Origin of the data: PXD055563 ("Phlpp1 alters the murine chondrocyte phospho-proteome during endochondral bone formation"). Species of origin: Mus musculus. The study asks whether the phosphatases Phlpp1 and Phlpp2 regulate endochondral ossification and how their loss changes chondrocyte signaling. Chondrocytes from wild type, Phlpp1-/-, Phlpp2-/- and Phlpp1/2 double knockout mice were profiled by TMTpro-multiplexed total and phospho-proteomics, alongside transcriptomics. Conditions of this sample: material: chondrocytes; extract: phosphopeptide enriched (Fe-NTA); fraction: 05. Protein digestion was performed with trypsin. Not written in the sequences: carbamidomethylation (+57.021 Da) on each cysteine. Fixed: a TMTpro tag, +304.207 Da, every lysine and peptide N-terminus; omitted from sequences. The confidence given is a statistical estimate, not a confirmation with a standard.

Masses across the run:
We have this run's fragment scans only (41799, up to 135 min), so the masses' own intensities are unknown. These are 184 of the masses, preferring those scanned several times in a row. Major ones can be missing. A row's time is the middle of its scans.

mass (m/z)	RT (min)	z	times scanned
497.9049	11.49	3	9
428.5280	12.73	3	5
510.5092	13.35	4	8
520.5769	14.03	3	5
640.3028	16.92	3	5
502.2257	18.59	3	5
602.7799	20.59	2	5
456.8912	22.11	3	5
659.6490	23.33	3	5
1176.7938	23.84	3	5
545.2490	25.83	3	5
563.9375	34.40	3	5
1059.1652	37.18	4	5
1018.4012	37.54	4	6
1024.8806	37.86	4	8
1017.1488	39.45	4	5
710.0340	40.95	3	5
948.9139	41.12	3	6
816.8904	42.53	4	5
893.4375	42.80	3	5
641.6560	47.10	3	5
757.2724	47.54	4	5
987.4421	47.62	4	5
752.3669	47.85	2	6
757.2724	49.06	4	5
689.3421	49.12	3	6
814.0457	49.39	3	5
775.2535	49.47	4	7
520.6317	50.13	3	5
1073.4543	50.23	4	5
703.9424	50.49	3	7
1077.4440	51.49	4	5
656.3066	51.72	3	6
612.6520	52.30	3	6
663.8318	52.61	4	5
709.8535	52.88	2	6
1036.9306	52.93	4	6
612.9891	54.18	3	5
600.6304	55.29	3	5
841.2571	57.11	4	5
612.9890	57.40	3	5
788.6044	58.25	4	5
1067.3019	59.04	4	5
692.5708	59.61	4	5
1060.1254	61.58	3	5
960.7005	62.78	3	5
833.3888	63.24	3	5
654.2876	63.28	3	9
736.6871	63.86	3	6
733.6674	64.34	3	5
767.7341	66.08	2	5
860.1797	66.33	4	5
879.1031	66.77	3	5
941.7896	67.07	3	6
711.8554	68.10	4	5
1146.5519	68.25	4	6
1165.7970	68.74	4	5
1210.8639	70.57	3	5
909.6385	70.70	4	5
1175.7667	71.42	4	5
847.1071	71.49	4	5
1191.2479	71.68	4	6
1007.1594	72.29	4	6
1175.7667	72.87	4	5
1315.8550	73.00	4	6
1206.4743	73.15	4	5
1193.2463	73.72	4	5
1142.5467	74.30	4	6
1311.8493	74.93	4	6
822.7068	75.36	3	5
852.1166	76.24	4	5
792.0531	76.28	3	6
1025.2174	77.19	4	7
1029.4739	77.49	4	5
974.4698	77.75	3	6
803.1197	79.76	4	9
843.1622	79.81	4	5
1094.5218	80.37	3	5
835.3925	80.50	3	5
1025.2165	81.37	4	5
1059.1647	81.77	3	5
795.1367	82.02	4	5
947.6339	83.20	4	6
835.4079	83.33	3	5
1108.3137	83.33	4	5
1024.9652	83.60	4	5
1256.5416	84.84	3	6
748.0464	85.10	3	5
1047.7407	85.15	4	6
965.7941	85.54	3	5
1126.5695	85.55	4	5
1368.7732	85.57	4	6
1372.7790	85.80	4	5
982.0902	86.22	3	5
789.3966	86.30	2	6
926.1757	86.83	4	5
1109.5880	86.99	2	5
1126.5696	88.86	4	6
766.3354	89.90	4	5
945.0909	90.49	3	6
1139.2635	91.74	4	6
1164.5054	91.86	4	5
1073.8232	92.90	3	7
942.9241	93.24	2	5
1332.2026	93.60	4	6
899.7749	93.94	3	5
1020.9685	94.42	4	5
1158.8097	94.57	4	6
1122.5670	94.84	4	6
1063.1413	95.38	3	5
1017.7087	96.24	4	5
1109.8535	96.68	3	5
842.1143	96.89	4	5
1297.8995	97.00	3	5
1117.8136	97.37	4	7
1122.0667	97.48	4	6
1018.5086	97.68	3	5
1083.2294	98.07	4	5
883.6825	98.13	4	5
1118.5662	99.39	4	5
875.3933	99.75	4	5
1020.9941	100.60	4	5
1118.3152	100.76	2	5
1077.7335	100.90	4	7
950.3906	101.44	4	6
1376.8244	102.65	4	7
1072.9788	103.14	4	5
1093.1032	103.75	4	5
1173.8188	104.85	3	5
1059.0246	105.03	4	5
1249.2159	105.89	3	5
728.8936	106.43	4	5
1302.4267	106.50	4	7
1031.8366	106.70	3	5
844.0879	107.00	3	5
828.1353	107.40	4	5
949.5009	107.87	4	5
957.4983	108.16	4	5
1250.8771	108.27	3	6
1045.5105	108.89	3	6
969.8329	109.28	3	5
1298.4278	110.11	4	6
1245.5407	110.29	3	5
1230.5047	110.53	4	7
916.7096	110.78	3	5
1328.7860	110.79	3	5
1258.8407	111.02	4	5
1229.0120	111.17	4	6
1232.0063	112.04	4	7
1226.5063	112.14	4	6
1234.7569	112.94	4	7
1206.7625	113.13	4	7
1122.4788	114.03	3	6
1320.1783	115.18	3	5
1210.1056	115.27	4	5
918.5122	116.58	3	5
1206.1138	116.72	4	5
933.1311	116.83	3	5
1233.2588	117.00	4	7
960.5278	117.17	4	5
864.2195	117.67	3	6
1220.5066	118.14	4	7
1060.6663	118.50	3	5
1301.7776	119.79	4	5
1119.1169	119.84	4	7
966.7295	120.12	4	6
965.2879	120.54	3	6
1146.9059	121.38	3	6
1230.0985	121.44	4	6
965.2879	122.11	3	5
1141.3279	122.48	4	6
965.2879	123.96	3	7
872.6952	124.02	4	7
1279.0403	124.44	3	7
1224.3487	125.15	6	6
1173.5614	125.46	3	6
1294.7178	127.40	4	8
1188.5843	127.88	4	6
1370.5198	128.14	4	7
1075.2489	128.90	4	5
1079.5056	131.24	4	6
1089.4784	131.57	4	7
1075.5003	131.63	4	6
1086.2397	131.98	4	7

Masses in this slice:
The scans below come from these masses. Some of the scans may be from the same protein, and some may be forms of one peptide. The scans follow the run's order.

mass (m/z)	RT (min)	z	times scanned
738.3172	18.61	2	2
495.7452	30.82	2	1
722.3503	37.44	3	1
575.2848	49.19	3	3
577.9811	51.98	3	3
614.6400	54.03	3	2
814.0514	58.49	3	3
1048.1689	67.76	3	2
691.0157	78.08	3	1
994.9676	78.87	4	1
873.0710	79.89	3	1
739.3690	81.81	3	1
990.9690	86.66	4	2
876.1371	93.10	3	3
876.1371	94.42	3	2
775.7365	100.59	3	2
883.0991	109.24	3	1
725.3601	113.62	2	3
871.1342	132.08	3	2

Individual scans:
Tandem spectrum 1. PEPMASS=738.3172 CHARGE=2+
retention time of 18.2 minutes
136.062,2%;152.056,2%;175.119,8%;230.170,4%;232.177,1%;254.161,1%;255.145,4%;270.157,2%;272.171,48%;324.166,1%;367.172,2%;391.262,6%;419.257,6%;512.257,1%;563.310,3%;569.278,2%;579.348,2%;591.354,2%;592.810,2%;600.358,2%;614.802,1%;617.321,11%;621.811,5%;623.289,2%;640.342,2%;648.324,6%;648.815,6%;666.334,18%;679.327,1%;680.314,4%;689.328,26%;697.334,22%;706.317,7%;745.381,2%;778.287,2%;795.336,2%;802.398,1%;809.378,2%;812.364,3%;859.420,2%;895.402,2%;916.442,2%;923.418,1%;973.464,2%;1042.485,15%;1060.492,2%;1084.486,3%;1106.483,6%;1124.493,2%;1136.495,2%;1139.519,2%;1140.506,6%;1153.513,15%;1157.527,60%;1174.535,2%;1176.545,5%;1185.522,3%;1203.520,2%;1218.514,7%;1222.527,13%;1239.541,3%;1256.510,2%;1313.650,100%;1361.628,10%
Best match: NM[+15.9949]DQGGGGS[+79.9663]PR
ID confidence: 0.99
Assigned peaks: 175.12 y_1, 272.17 y_2, 419.26 b_1, 809.38 b_4, 923.42 b_6, 254.16 y_2-H2O, 255.15 y_2-NH3, 512.26 y_6-H3PO4, 569.28 y_7-H3PO4, 697.33 y_8-H3PO4, 778.29 y_8-NH3, 812.36 y_9-H3PO4, 617.32 b_3-CH4SO, 745.38 b_4-CH4SO, 802.40 b_5-CH4SO, 859.42 b_6-CH4SO, 916.44 b_7-CH4SO, 973.46 b_8-CH4SO, 1106.48 b_9-H3PO4, 391.26 a_1, 689.33 parent-H3PO4++, 706.32 parent-CH4SO++

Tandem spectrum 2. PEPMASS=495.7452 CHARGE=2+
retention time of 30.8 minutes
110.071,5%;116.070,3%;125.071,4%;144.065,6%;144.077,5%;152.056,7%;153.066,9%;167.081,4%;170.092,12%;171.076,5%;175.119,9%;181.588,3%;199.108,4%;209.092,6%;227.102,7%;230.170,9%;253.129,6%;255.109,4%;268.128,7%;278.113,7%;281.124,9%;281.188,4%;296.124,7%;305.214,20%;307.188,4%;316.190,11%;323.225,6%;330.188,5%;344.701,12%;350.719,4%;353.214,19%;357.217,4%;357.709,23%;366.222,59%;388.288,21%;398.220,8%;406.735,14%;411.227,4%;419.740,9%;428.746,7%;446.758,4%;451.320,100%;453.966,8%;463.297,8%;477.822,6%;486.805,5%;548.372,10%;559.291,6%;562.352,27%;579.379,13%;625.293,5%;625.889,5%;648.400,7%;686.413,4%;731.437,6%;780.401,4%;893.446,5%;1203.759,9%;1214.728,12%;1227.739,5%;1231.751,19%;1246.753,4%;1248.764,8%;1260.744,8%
Best match: none found

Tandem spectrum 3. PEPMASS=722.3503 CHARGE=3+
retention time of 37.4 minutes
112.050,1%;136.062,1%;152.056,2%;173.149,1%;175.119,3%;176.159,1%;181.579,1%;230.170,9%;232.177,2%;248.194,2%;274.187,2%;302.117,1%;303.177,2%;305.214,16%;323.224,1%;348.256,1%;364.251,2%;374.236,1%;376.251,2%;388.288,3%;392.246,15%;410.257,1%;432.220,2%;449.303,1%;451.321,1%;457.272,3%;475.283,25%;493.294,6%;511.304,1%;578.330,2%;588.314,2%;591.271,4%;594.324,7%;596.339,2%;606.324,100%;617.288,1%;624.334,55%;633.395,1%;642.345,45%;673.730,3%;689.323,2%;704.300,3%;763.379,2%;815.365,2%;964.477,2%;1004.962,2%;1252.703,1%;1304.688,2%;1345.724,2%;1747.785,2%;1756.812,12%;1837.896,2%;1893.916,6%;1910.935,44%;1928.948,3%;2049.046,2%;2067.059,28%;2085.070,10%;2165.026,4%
Best match: AEEEGKGS[+79.9663]QEEAGR
ID confidence: 0.99
Assigned peaks: 175.12 y_1, 303.18 y_3, 432.22 y_4, 689.32 y_6, 376.25 b_1, 763.38 b_4, 1252.70 b_6, 815.37 y_8-H3PO4, 624.33 y_9-H3PO4++, 1304.69 y_10-H3PO4, 348.26 a_1, 2165.03 parent, 305.21 tag ion

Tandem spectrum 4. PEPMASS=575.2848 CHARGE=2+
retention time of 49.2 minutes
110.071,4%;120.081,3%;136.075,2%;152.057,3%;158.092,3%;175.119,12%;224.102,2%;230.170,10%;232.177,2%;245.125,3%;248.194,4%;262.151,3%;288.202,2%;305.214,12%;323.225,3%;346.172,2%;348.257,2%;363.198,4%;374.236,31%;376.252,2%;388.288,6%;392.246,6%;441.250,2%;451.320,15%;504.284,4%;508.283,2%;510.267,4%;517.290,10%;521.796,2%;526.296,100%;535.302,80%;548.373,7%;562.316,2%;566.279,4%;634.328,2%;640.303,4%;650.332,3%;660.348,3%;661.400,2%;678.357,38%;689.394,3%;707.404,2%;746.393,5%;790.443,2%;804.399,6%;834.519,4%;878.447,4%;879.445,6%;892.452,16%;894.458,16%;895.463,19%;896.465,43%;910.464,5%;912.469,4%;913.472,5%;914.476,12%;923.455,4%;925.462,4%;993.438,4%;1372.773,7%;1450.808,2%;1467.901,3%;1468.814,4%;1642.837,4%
Best match: S[+79.9663]PAFTSR
ID confidence: 0.99
Assigned peaks: 175.12 y_1, 262.15 y_2, 363.20 y_3, 510.27 y_4, 678.36 y_6, 640.30 b_3, 158.09 y_1-NH3, 245.13 y_2-NH3, 346.17 y_3-NH3, 660.35 y_6-H2O, 689.39 b_4-H3PO4, 790.44 b_5-H3PO4, 526.30 parent-H3PO4++, 566.28 parent-H2O++, 120.08 imm F, 305.21 tag ion

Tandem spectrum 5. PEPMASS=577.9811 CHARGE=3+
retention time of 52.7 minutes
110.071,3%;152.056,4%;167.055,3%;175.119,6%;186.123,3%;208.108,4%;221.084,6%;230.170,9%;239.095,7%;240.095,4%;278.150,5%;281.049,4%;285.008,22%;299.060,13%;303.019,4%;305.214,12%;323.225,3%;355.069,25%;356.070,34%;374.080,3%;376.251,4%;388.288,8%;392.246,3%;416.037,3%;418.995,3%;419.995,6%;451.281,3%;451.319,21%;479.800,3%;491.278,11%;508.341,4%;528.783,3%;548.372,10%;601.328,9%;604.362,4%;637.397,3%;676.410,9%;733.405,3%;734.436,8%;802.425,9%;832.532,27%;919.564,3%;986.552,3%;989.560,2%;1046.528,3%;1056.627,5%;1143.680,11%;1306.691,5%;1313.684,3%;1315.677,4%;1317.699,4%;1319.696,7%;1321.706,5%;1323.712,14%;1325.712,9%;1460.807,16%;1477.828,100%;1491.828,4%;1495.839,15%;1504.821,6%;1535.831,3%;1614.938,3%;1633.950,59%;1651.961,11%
Best match: ADLES[+79.9663]PQRK
ID confidence: 0.90
Assigned peaks: 451.32 y_1, 832.53 y_4, 376.25 b_1, 491.28 b_2, 604.36 b_3, 733.41 b_4, 451.28 y_5-H3PO4++, 1143.68 y_7-H3PO4, 802.43 b_5-H3PO4, 305.21 tag ion

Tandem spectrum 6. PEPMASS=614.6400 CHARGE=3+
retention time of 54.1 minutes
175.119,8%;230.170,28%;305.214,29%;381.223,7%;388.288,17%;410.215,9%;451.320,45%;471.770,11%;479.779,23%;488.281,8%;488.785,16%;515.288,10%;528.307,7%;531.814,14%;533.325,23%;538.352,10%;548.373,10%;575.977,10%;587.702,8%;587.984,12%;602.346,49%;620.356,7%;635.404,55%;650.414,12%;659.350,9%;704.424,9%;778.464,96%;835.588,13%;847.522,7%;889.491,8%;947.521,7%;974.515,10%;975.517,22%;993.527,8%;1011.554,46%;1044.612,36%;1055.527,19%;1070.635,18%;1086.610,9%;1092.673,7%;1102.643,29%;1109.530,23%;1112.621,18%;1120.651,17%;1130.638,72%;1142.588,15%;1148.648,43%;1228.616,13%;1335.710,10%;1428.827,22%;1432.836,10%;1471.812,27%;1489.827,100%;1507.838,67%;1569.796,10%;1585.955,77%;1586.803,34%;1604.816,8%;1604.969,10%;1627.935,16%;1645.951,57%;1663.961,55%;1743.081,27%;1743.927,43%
Best match: LDS[+79.9663]PSRS[+79.9663]PSK
ID confidence: 0.95
Assigned peaks: 451.32 y_1, 538.35 y_2, 635.40 y_3, 1142.59 y_7, 533.33 b_2, 704.42 y_4-H3PO4, 1044.61 y_7-H3PO4, 602.35 b_3-H3PO4, 471.77 b_6-H3PO4++, 1109.53 b_7-H3PO4, 305.21 tag ion

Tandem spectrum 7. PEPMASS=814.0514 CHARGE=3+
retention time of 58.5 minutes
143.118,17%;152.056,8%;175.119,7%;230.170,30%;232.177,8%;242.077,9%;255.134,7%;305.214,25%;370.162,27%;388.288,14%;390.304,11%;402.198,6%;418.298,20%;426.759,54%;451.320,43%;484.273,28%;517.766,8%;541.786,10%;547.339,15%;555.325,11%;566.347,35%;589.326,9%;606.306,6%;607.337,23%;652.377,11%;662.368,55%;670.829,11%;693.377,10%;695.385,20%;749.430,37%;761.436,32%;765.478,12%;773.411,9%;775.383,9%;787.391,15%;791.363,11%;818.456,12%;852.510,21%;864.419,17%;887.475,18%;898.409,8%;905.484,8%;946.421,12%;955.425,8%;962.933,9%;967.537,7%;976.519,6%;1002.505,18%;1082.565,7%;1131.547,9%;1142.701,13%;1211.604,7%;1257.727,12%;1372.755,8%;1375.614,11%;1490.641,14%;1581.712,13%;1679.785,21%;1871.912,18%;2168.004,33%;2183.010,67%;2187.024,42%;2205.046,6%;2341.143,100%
Best match: AGSSPCLGSSSAASS[+79.9663]PPPPVSR
ID confidence: 0.85
Other contenders: AGSSPCLGSSSAAS[+79.9663]SPPPPVSR 0.05
Assigned peaks, taking the likeliest candidate: 175.12 y_1, 555.33 y_5, 652.38 y_6, 749.43 y_7, 607.34 b_4, 864.42 b_6, 818.46 y_8-H3PO4, 898.41 y_8-H2O, 905.48 y_9-H3PO4, 976.52 y_10-H3PO4, 589.33 b_4-H2O, 305.21 tag ion

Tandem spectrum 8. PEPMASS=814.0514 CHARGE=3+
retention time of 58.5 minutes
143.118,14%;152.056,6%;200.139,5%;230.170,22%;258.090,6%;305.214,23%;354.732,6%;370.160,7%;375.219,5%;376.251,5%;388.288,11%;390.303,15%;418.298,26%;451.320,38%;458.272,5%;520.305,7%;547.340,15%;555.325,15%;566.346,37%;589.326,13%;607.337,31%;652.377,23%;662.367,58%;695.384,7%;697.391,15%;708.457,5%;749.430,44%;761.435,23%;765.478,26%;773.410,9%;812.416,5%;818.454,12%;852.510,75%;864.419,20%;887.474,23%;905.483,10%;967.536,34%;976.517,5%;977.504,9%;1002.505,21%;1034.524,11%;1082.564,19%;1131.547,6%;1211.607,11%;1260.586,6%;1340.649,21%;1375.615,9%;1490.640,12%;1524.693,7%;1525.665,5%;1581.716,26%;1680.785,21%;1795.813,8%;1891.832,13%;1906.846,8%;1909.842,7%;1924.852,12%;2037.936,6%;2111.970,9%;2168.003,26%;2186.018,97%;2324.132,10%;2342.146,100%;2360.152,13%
The same precursor as scan 7 and at about the same time. The peaks in common include scan 7's b_4, b_6, y_5, y_6 and y_7.
Best match: AGSSPCLGSSSAASS[+79.9663]PPPPVSR
ID confidence: 0.90
Other contenders: AGSSPCLGSSSAAS[+79.9663]SPPPPVSR 0.05
Assigned peaks, taking the likeliest candidate: 458.27 y_4, 555.33 y_5, 652.38 y_6, 749.43 y_7, 375.22 y_7++, 376.25 b_1, 520.31 b_3, 607.34 b_4, 864.42 b_6, 977.50 b_7, 1034.52 b_8, 818.45 y_8-H3PO4, 905.48 y_9-H3PO4, 976.52 y_10-H3PO4, 589.33 b_4-H2O, 305.21 tag ion

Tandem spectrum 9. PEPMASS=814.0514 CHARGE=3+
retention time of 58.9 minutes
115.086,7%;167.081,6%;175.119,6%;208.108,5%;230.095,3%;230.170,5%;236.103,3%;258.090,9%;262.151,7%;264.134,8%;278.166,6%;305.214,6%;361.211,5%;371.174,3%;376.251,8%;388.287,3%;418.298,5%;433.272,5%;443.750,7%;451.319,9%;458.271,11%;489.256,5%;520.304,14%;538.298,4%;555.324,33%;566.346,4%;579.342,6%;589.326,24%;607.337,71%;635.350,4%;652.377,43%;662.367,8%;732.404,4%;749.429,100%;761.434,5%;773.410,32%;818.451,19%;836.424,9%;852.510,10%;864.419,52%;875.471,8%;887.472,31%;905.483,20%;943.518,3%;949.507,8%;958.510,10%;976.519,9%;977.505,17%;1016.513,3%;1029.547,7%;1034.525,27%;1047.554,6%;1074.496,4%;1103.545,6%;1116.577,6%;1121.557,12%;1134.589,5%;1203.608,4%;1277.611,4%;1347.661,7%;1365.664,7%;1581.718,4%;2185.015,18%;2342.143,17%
The same precursor as scan 7 and at about the same time. The peaks in common include scan 7's b_4, b_6, y_1, y_5, y_6 and y_7.
Best match: AGSSPCLGSSSAASS[+79.9663]PPPPVSR
ID confidence: 0.98
Assigned peaks: 175.12 y_1, 262.15 y_2, 458.27 y_4, 555.32 y_5, 278.17 y_5++, 652.38 y_6, 749.43 y_7, 1074.50 y_10, 376.25 b_1, 433.27 b_2, 520.30 b_3, 607.34 b_4, 864.42 b_6, 977.51 b_7, 1034.53 b_8, 1121.56 b_9, 538.30 y_5-NH3, 635.35 y_6-NH3, 732.40 y_7-NH3, 818.45 y_8-H3PO4, 905.48 y_9-H3PO4, 976.52 y_10-H3PO4, 1047.55 y_11-H3PO4, 1134.59 y_12-H3PO4, 1365.66 y_15-H3PO4, 589.33 b_4-H2O, 1016.51 b_8-H2O, 1103.55 b_9-H2O, 1277.61 b_11-H2O, 579.34 a_4, 836.42 a_6, 949.51 a_7, 230.10 PC-CO internal, 258.09 PC internal, 371.17 PCL internal, 305.21 tag ion

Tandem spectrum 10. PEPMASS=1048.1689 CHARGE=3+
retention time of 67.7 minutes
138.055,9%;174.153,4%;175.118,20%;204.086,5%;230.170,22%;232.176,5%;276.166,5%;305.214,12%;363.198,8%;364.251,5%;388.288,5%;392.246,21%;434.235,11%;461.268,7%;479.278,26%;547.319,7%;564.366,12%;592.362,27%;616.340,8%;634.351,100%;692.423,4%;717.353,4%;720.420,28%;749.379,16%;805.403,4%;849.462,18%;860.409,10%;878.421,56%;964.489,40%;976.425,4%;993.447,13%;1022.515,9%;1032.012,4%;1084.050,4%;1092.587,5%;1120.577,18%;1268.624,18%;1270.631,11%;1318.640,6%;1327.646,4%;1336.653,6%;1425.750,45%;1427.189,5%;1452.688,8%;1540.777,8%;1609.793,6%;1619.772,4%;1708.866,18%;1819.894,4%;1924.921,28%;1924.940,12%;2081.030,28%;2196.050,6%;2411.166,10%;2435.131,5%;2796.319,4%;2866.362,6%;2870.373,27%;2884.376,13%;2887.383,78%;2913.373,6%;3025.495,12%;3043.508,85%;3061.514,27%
Best match: SSIQEDGVSEVS[+79.9663]DKDEDSLASTR
ID confidence: 0.99
Assigned peaks: 175.12 y_1, 276.17 y_2, 363.20 y_3, 434.24 y_4, 547.32 y_5, 634.35 y_6, 749.38 y_7, 878.42 y_8, 993.45 y_9, 1425.75 y_10, 1540.78 y_11, 392.25 b_1, 479.28 b_2, 592.36 b_3, 720.42 b_4, 849.46 b_5, 964.49 b_6, 1120.58 b_8, 1336.65 b_10, 616.34 y_6-H2O, 860.41 y_8-H2O, 976.43 y_9-NH3, 1609.79 y_12-H3PO4, 805.40 y_12-H3PO4++, 1708.87 y_13-H3PO4, 1924.94 y_15-H3PO4, 2081.03 y_17-H3PO4, 2196.05 y_18-H3PO4, 461.27 b_2-H2O, 1318.64 b_10-H2O, 1619.77 b_13-H3PO4, 1084.05 b_15-H3PO4++, 2411.17 b_17-H3PO4, 364.25 a_1, 564.37 a_3, 692.42 a_4, 1092.59 a_8, 305.21 tag ion

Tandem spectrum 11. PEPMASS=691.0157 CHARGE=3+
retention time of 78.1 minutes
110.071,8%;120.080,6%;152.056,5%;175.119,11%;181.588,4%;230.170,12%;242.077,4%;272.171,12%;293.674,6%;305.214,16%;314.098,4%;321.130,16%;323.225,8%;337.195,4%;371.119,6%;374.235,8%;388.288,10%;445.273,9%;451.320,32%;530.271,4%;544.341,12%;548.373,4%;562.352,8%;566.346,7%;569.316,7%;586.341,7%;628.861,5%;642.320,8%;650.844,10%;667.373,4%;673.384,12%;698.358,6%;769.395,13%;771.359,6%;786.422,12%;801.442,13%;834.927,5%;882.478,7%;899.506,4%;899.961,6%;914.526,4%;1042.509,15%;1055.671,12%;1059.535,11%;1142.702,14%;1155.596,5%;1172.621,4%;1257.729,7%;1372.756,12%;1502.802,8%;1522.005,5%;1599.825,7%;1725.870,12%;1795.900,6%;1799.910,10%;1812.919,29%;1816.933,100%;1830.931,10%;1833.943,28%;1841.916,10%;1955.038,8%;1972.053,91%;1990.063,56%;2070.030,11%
Best match: S[+79.9663]AVEQLCLAESARPR
ID confidence: 0.99
Assigned peaks: 175.12 y_1, 272.17 y_2, 586.34 y_5, 293.67 y_5++, 786.42 y_7, 899.51 y_8, 1059.54 y_9, 530.27 y_9++, 1172.62 y_10, 650.84 y_11++, 1599.83 y_14, 642.32 b_3, 771.36 b_4, 569.32 y_5-NH3, 698.36 y_6-NH3, 769.40 y_7-NH3, 882.48 y_8-NH3, 1042.51 y_9-NH3, 1155.60 y_10-NH3, 445.27 b_2-H3PO4, 544.34 b_3-H3PO4, 673.38 b_4-H3PO4, 801.44 b_5-H3PO4, 914.53 b_6-H3PO4, 305.21 tag ion

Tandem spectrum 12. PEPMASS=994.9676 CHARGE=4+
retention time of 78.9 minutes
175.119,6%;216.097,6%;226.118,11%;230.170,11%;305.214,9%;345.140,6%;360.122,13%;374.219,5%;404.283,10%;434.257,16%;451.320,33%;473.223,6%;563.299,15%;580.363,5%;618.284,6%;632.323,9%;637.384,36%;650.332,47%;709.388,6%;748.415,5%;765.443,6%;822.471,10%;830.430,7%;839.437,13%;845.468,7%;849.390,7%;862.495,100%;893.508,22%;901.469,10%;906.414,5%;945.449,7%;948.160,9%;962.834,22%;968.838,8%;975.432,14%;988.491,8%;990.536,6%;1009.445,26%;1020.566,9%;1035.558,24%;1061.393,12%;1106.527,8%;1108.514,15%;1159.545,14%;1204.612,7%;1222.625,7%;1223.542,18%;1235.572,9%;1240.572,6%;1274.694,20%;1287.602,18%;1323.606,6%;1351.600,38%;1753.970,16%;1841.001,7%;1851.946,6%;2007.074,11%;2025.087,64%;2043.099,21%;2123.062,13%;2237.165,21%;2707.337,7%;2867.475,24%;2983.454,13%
Best match: EESPM[+15.9949]DVDQPS[+79.9663]PSAQDTQSIVISDGTPQGEK
ID confidence: 0.50
Other contenders: EESPM[+15.9949]DVDQPSPS[+79.9663]AQDTQSIVISDGTPQGEK 0.15; EESPM[+15.9949]DVDQPSPSAQDTQS[+79.9663]IVISDGTPQGEK 0.15; EESPM[+15.9949]DVDQPSPSAQDT[+79.9663]QSIVISDGTPQGEK 0.05
Assigned peaks, taking the likeliest candidate: 451.32 y_1, 580.36 y_2, 637.38 y_3, 765.44 y_4, 862.50 y_5, 1020.57 y_7, 1222.63 y_9, 434.26 b_1, 563.30 b_2, 650.33 b_3, 1009.45 b_6, 1108.51 b_7, 1223.54 b_8, 1351.60 b_9, 748.42 y_4-NH3, 374.22 y_4-H2O++, 845.47 y_5-NH3, 1204.61 y_9-H2O, 632.32 b_3-H2O, 945.45 b_6-CH4SO, 1159.55 b_8-CH4SO, 1287.60 b_9-CH4SO, 1323.61 a_9, 216.10 QS internal, 226.12 QP internal, 345.14 QDT internal, 360.12 PM[+15.9949]D internal, 305.21 tag ion

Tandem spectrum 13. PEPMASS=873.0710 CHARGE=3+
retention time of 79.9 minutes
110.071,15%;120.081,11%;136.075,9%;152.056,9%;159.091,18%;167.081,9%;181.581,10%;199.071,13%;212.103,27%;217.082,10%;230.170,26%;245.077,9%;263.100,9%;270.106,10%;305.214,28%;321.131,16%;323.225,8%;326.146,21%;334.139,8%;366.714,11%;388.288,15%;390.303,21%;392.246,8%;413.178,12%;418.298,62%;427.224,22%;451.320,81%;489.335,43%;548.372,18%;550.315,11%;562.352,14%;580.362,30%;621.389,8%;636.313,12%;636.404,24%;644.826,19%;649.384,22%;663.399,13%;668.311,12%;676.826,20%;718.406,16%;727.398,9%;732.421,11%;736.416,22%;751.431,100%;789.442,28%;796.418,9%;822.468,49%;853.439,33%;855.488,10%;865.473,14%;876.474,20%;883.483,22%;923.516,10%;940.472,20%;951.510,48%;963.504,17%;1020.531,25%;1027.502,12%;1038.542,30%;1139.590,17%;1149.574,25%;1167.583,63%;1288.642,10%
Best match: IAFDAESEPNNSSGS[+79.9663]M[+15.9949]EK
ID confidence: 0.98
Assigned peaks: 451.32 y_1, 580.36 y_2, 727.40 y_3, 418.30 b_1, 489.34 b_2, 636.40 b_3, 751.43 b_4, 822.47 b_5, 951.51 b_6, 1038.54 b_7, 1167.58 b_8, 562.35 y_2-H2O, 663.40 y_3-CH4SO, 796.42 y_4-H3PO4, 853.44 y_5-H3PO4, 427.22 y_5-H3PO4++, 940.47 y_6-H3PO4, 1027.50 y_7-H3PO4, 676.83 y_10-H3PO4++, 1020.53 b_7-H2O, 1149.57 b_8-H2O, 390.30 a_1, 923.52 a_6, 1139.59 a_8, 199.07 ES-H2O internal, 212.10 PN internal, 217.08 ES internal, 326.15 PNN internal, 334.14 AFD internal, 413.18 PNNS internal, 120.08 imm F, 305.21 tag ion

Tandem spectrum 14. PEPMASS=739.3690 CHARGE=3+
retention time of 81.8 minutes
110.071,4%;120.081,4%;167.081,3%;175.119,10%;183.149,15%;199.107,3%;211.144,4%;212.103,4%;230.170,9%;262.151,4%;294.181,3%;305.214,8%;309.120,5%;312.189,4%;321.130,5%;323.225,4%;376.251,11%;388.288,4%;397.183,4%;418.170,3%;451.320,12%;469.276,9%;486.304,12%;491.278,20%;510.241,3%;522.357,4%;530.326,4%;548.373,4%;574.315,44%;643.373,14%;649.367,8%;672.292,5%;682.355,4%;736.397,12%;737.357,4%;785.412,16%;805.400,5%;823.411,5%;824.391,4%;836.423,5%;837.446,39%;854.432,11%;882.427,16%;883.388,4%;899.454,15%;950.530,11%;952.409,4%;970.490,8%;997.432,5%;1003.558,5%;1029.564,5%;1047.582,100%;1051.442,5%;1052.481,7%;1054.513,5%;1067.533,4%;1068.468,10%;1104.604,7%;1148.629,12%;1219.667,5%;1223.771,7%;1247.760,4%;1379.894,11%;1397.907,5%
Best match: ADT[+79.9663]PNNATPITSYPTLR
ID confidence: 0.99
Assigned peaks: 175.12 y_1, 486.30 y_4, 649.37 y_5, 736.40 y_6, 837.45 y_7, 950.53 y_8, 1047.58 y_9, 1148.63 y_10, 1219.67 y_11, 376.25 b_1, 491.28 b_2, 672.29 b_3, 883.39 b_5, 997.43 b_6, 1068.47 b_7, 469.28 y_4-NH3, 1029.56 y_9-H2O, 574.32 b_3-H3PO4, 785.41 b_5-H3PO4, 899.45 b_6-H3PO4, 970.49 b_7-H3PO4, 1051.44 b_7-NH3, 183.15 PI-CO internal, 199.11 TP internal, 211.14 PI internal, 212.10 PN internal, 294.18 TPI-H2O internal, 312.19 TPI internal, 397.18 PNNA internal, 305.21 tag ion

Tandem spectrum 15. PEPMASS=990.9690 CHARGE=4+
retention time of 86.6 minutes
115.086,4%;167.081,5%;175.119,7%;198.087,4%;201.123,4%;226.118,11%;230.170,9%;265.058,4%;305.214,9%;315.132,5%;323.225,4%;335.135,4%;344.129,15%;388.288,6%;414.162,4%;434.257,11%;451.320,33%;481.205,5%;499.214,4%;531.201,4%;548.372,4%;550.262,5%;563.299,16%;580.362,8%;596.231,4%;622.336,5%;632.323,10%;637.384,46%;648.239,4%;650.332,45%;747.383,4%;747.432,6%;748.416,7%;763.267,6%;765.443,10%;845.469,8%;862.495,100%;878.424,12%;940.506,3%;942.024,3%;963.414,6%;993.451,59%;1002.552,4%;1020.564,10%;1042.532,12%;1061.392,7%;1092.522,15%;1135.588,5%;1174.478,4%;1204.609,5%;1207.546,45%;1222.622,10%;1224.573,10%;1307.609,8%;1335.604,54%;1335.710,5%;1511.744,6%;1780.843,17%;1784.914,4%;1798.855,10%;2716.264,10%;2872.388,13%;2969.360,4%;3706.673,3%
Best match: EESPMDVDQPS[+79.9663]PSAQDTQSIVISDGTPQGEK
ID confidence: 0.60
Other contenders: EESPMDVDQPSPSAQDTQS[+79.9663]IVISDGTPQGEK 0.15; EESPMDVDQPSPS[+79.9663]AQDTQSIVISDGTPQGEK 0.15; EESPMDVDQPSPSAQDT[+79.9663]QSIVISDGTPQGEK 0.10
Assigned peaks, taking the likeliest candidate: 451.32 y_1, 580.36 y_2, 637.38 y_3, 765.44 y_4, 862.50 y_5, 1020.56 y_7, 1135.59 y_8, 1222.62 y_9, 1335.71 y_10, 434.26 b_1, 563.30 b_2, 650.33 b_3, 747.38 b_4, 878.42 b_5, 993.45 b_6, 1092.52 b_7, 1207.55 b_8, 1335.60 b_9, 747.43 y_4-H2O, 748.42 y_4-NH3, 845.47 y_5-NH3, 1002.55 y_7-H2O, 1204.61 y_9-H2O, 632.32 b_3-H2O, 622.34 a_3, 1307.61 a_9, 201.12 SI internal, 226.12 QP internal, 265.06 PS[+79.9663] internal, 315.13 AQD internal, 344.13 PMD internal, 499.21 PSAQD internal, 648.24 PS[+79.9663]PSAQ internal, 305.21 tag ion

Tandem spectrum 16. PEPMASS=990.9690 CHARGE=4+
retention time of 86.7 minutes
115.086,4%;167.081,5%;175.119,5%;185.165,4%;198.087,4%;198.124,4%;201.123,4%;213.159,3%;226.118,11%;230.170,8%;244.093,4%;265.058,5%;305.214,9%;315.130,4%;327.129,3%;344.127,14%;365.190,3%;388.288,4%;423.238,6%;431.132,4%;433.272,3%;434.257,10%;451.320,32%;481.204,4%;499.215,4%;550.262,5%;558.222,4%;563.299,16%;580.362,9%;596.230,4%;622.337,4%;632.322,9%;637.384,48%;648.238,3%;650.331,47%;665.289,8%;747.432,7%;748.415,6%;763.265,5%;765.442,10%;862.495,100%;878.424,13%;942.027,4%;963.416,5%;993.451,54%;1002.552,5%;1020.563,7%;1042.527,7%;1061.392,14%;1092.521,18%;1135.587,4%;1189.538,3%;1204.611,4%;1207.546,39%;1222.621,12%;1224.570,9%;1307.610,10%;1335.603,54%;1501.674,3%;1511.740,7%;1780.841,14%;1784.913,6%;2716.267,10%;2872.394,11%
Best match: EESPMDVDQPS[+79.9663]PSAQDTQSIVISDGTPQGEK
ID confidence: 0.50
Other contenders: EESPMDVDQPSPS[+79.9663]AQDTQSIVISDGTPQGEK 0.20; EESPMDVDQPSPSAQDTQS[+79.9663]IVISDGTPQGEK 0.20; EESPMDVDQPSPSAQDT[+79.9663]QSIVISDGTPQGEK 0.10
Assigned peaks, taking the likeliest candidate: 451.32 y_1, 580.36 y_2, 637.38 y_3, 765.44 y_4, 862.50 y_5, 1020.56 y_7, 1135.59 y_8, 1222.62 y_9, 434.26 b_1, 563.30 b_2, 650.33 b_3, 878.42 b_5, 993.45 b_6, 1092.52 b_7, 1207.55 b_8, 1335.60 b_9, 747.43 y_4-H2O, 748.42 y_4-NH3, 423.24 y_5-NH3++, 1002.55 y_7-H2O, 1204.61 y_9-H2O, 632.32 b_3-H2O, 1189.54 b_8-H2O, 1501.67 b_11-H3PO4, 622.34 a_3, 1307.61 a_9, 185.17 IV-CO internal, 198.12 QP-CO internal, 201.12 SI internal, 213.16 IV internal, 226.12 QP internal, 244.09 DQ internal, 265.06 PS[+79.9663] internal, 315.13 AQD internal, 344.13 PMD internal, 499.22 PSAQD internal, 558.22 PMDVD internal, 648.24 PS[+79.9663]PSAQ internal, 305.21 tag ion

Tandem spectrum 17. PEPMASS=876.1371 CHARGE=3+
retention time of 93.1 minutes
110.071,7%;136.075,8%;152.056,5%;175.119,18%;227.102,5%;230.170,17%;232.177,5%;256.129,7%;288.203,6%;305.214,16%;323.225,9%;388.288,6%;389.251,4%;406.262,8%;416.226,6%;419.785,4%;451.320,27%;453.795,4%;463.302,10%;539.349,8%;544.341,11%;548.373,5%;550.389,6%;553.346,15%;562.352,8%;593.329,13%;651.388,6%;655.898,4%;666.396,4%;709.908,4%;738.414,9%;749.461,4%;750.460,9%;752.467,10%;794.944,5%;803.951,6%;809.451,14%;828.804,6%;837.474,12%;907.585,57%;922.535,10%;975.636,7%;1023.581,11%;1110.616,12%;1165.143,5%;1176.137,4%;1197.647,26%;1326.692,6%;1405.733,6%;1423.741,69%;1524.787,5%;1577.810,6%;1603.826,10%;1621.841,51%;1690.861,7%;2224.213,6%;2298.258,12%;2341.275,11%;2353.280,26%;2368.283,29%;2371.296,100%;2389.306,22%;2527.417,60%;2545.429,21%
Best match: TKS[+79.9663]PTPESSTIASYVTLR
ID confidence: 0.85
Other contenders: TKSPT[+79.9663]PESSTIASYVTLR 0.15
Assigned peaks, taking the likeliest candidate: 175.12 y_1, 288.20 y_2, 389.25 y_3, 651.39 y_5, 738.41 y_6, 809.45 y_7, 922.54 y_8, 1023.58 y_9, 1110.62 y_10, 1197.65 y_11, 1326.69 y_12, 1423.74 y_13, 1524.79 y_14, 1621.84 y_15, 406.26 b_1, 419.79 b_2++, 1603.83 b_9, 1405.73 y_13-H2O, 1690.86 y_16-H3PO4, 907.59 b_3-H3PO4, 553.35 b_5-H3PO4++, 593.33 b_5-H2O++, 666.40 b_7-H3PO4++, 709.91 b_8-H3PO4++, 803.95 b_10-H3PO4++, 227.10 PE internal, 136.08 imm Y, 305.21 tag ion

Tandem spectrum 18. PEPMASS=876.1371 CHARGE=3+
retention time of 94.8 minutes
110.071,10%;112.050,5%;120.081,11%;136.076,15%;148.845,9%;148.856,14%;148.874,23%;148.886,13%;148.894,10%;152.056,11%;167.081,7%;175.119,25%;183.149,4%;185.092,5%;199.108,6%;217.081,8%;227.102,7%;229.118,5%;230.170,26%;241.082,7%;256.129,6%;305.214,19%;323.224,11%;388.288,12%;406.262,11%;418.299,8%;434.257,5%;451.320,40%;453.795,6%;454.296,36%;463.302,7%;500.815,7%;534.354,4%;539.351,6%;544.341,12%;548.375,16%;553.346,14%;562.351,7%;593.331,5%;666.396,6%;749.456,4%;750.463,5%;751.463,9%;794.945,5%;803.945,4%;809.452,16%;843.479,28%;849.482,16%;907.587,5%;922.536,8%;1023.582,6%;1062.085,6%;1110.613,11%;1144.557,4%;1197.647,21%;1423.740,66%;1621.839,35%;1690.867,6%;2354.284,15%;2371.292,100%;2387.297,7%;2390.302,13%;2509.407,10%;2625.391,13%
The same precursor as scan 17, but 2 min later. Recurring here: scan 17's y_1, y_7, y_8, y_9, y_10, y_11, y_13 and y_15.
Best match: TKS[+79.9663]PTPESSTIASYVTLR
ID confidence: 0.98
Assigned peaks: 175.12 y_1, 809.45 y_7, 922.54 y_8, 1023.58 y_9, 1110.61 y_10, 1197.65 y_11, 1423.74 y_13, 1621.84 y_15, 406.26 b_1, 1690.87 y_16-H3PO4, 1062.09 y_17-H3PO4++, 907.59 b_3-H3PO4, 454.30 b_3-H3PO4++, 553.35 b_5-H3PO4++, 593.33 b_5-H2O++, 666.40 b_7-H3PO4++, 803.95 b_10-H3PO4++, 843.48 parent-H3PO4+++, 136.08 imm Y, 305.21 tag ion

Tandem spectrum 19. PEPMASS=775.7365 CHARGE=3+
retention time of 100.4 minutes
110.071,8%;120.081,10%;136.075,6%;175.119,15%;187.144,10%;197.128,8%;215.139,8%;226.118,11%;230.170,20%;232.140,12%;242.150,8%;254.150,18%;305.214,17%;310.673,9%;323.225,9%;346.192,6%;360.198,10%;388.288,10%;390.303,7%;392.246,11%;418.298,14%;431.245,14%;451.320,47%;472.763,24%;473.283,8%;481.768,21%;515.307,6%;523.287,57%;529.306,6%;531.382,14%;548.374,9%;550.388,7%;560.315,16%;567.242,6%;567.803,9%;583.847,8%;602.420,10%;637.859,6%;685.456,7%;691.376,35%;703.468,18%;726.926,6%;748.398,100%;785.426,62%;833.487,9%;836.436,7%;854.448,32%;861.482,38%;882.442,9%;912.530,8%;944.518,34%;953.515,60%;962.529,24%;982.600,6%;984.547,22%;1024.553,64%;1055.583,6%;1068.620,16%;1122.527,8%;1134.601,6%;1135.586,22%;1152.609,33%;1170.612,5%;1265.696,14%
Best match: SMPAGLTLQAVS[+79.9663]PQSLQGR
ID confidence: 0.99
Assigned peaks: 175.12 y_1, 232.14 y_2, 360.20 y_3, 473.28 y_4, 560.32 y_5, 785.43 y_7, 1122.53 y_10, 392.25 b_1, 523.29 b_2, 691.38 b_4, 748.40 b_5, 861.48 b_6, 962.53 b_7, 854.45 y_8-H3PO4, 953.52 y_9-H3PO4, 1024.55 y_10-H3PO4, 1152.61 y_11-H3PO4, 1265.70 y_12-H3PO4, 944.52 b_7-H2O, 833.49 a_6, 187.14 LT-CO internal, 197.13 LT-H2O internal, 215.14 LT internal, 226.12 PQ internal, 242.15 LQ internal, 305.21 tag ion

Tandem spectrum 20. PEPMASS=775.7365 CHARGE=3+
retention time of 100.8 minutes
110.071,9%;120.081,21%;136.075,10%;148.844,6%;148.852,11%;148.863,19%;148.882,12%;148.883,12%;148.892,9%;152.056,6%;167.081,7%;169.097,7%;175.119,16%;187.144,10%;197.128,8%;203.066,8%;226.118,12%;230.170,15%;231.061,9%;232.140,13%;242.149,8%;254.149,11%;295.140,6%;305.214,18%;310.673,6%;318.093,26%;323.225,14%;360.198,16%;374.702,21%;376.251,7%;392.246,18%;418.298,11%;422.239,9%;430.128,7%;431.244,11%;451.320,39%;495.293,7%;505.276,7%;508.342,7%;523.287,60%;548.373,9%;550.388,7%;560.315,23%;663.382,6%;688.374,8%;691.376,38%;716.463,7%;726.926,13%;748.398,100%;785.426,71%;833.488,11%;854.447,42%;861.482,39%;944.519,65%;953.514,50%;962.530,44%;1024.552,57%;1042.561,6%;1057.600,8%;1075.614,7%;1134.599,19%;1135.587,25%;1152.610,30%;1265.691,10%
Same precursor as scan 19 and at about the same time. Shared peaks include scan 19's b_5, b_6, b_7, y_1, y_2, y_3, y_5 and y_7.
Best match: SMPAGLTLQAVS[+79.9663]PQSLQGR
ID confidence: 0.99
Assigned peaks: 175.12 y_1, 232.14 y_2, 360.20 y_3, 560.32 y_5, 688.37 y_6, 785.43 y_7, 392.25 b_1, 523.29 b_2, 691.38 b_4, 748.40 b_5, 861.48 b_6, 962.53 b_7, 1075.61 b_8, 854.45 y_8-H3PO4, 953.51 y_9-H3PO4, 1024.55 y_10-H3PO4, 1152.61 y_11-H3PO4, 1265.69 y_12-H3PO4, 505.28 b_2-H2O, 944.52 b_7-H2O, 1057.60 b_8-H2O, 495.29 a_2, 663.38 a_4, 833.49 a_6, 169.10 PA internal, 226.12 PQ internal, 242.15 LQ internal, 305.21 tag ion

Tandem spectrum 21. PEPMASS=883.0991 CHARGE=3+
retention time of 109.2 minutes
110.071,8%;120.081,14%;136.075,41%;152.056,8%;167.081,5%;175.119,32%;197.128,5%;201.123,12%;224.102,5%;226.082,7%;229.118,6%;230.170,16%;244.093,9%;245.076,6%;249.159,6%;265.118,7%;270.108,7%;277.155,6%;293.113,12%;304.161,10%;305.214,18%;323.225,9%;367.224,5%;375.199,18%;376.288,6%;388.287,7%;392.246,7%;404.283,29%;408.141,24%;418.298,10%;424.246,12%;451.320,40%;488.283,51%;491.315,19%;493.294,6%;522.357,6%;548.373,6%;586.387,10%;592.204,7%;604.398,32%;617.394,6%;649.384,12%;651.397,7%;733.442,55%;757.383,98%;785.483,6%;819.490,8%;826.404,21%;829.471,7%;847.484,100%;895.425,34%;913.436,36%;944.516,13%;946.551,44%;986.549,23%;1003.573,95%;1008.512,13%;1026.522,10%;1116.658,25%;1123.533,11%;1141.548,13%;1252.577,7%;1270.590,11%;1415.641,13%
Best match: VSLENVGLYEDLSS[+79.9663]PGDIAER
ID confidence: 0.98
Assigned peaks: 175.12 y_1, 304.16 y_2, 375.20 y_3, 488.28 y_4, 757.38 y_7, 404.28 b_1, 491.32 b_2, 604.40 b_3, 733.44 b_4, 847.48 b_5, 946.55 b_6, 1003.57 b_7, 1116.66 b_8, 826.40 y_8-H3PO4, 913.44 y_9-H3PO4, 1026.52 y_10-H3PO4, 1141.55 y_11-H3PO4, 1270.59 y_12-H3PO4, 586.39 b_3-H2O, 829.47 b_5-H2O, 986.55 b_7-NH3, 376.29 a_1, 819.49 a_5, 201.12 SL internal, 226.08 EN-H2O internal, 229.12 DL internal, 244.09 EN internal, 245.08 ED internal, 249.16 LY-CO internal, 265.12 YE-CO internal, 270.11 PGD internal, 277.16 LY internal, 293.11 YE internal, 408.14 YED internal, 136.08 imm Y, 305.21 tag ion

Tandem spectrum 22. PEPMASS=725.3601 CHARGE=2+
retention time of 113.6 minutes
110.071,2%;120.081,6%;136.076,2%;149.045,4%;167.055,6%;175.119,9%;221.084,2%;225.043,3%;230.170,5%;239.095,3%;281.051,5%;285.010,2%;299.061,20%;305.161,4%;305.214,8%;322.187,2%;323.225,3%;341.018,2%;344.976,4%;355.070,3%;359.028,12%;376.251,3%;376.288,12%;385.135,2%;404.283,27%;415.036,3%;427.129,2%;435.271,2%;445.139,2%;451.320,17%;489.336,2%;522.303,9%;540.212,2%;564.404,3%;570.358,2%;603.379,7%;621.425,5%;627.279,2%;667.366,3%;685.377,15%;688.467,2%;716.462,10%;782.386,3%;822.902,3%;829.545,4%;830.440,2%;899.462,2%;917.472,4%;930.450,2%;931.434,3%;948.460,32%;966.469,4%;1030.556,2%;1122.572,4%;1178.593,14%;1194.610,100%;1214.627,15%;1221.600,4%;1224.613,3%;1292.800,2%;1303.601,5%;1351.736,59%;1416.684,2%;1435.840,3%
Best match: VPS[+79.9663]MESLFR
ID confidence: 0.99
Assigned peaks: 175.12 y_1, 322.19 y_2, 435.27 y_3, 522.30 y_4, 782.39 y_6, 404.28 b_1, 305.16 y_2-NH3, 948.46 y_8-H3PO4, 570.36 b_3-H3PO4, 830.44 b_5-H3PO4, 917.47 b_6-H3PO4, 1030.56 b_7-H3PO4, 376.29 a_1, 120.08 imm F, 305.21 tag ion

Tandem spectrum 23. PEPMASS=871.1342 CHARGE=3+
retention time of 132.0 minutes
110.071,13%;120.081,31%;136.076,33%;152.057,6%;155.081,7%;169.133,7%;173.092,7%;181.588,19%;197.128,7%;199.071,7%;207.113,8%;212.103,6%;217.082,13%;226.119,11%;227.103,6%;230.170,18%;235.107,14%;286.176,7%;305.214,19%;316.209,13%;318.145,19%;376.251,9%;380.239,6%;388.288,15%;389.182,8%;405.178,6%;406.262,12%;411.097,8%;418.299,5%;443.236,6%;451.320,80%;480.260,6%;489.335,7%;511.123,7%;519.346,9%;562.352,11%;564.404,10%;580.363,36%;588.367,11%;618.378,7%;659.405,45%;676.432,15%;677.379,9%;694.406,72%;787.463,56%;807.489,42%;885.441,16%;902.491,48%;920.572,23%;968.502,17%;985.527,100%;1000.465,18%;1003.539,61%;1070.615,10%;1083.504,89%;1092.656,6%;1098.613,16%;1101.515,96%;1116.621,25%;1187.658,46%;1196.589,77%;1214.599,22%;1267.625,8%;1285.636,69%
Best match: TIS[+79.9663]AQDTLAYATALLNEK
ID confidence: 0.99
Assigned peaks: 451.32 y_1, 580.36 y_2, 694.41 y_3, 807.49 y_4, 920.57 y_5, 1092.66 y_7, 406.26 b_1, 519.35 b_2, 885.44 b_5, 1000.47 b_6, 1101.52 b_7, 1214.60 b_8, 1285.64 b_9, 562.35 y_2-H2O, 677.38 y_3-NH3, 588.37 b_3-H3PO4, 659.41 b_4-H3PO4, 787.46 b_5-H3PO4, 902.49 b_6-H3PO4, 1003.54 b_7-H3PO4, 1083.50 b_7-H2O, 1116.62 b_8-H3PO4, 1196.59 b_8-H2O, 1187.66 b_9-H3PO4, 1267.63 b_9-H2O, 155.08 AT-H2O internal, 173.09 AT internal, 199.07 DT-H2O internal, 207.11 AY-CO internal, 217.08 DT internal, 235.11 AY internal, 286.18 TLA internal, 136.08 imm Y, 305.21 tag ion

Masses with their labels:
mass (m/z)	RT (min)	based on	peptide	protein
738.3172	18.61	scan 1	NM[+15.9949]DQGGGGS[+79.9663]PR	Usp24
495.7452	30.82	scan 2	no label	-
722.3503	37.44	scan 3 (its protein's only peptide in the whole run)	AEEEGKGS[+79.9663]QEEAGR	Pagr1a (rests on one peptide)
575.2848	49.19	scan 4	S[+79.9663]PAFTSR	Huwe1
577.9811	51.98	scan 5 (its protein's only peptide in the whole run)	ADLES[+79.9663]PQRK	Klf13 (rests on one peptide)
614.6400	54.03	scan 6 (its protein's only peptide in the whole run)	LDS[+79.9663]PSRS[+79.9663]PSK	C2cd2l (rests on one peptide)
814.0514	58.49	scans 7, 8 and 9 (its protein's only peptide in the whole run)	AGSSPCLGSSSAASS[+79.9663]PPPPVSR	Srcap (rests on one peptide)
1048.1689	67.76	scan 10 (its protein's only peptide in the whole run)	SSIQEDGVSEVS[+79.9663]DKDEDSLASTR	Trmt10c (rests on one peptide)
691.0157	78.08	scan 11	S[+79.9663]AVEQLCLAESARPR	Plekha5
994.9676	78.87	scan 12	EESPM[+15.9949]DVDQPS[+79.9663]PSAQDTQSIVISDGTPQGEK (site uncertain)	Huwe1
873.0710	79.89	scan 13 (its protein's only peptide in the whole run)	IAFDAESEPNNSSGS[+79.9663]M[+15.9949]EK	Elmo1 (rests on one peptide)
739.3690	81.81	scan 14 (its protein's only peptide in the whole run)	ADT[+79.9663]PNNATPITSYPTLR	Ryk (rests on one peptide)
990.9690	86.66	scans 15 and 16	EESPMDVDQPS[+79.9663]PSAQDTQSIVISDGTPQGEK (site uncertain)	Huwe1
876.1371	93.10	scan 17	TKS[+79.9663]PTPESSTIASYVTLR (site uncertain)	Plekha5
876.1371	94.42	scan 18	TKS[+79.9663]PTPESSTIASYVTLR	Plekha5
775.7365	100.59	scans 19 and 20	SMPAGLTLQAVS[+79.9663]PQSLQGR	Plekha5
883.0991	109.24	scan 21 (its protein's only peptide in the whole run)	VSLENVGLYEDLSS[+79.9663]PGDIAER	Fanca (rests on one peptide)
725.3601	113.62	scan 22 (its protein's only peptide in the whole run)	VPS[+79.9663]MESLFR	Golga4 (rests on one peptide)
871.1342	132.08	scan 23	TIS[+79.9663]AQDTLAYATALLNEK	Usp24

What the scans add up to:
- Scans 1 and 23: 2 peptides of Ubiquitin carboxyl-terminal hydrolase 24 (Usp24, B1AY13). These scans cover residues 1932-1942 and 2556-2573 of its 2617 residues.
- Scans 4, 12, 15 and 16: 2 peptides of E3 ubiquitin-protein ligase HUWE1 (Huwe1, Q7TMY8). These scans cover residues 3127-3133 and 3808-3838 of its 4377 residues.
- Scans 11, 17, 18, 19 and 20: 3 peptides of Plekha5 protein (Plekha5, Q8CIA7). These scans cover residues 340-358, 597-614 and 629-643 of its 853 residues.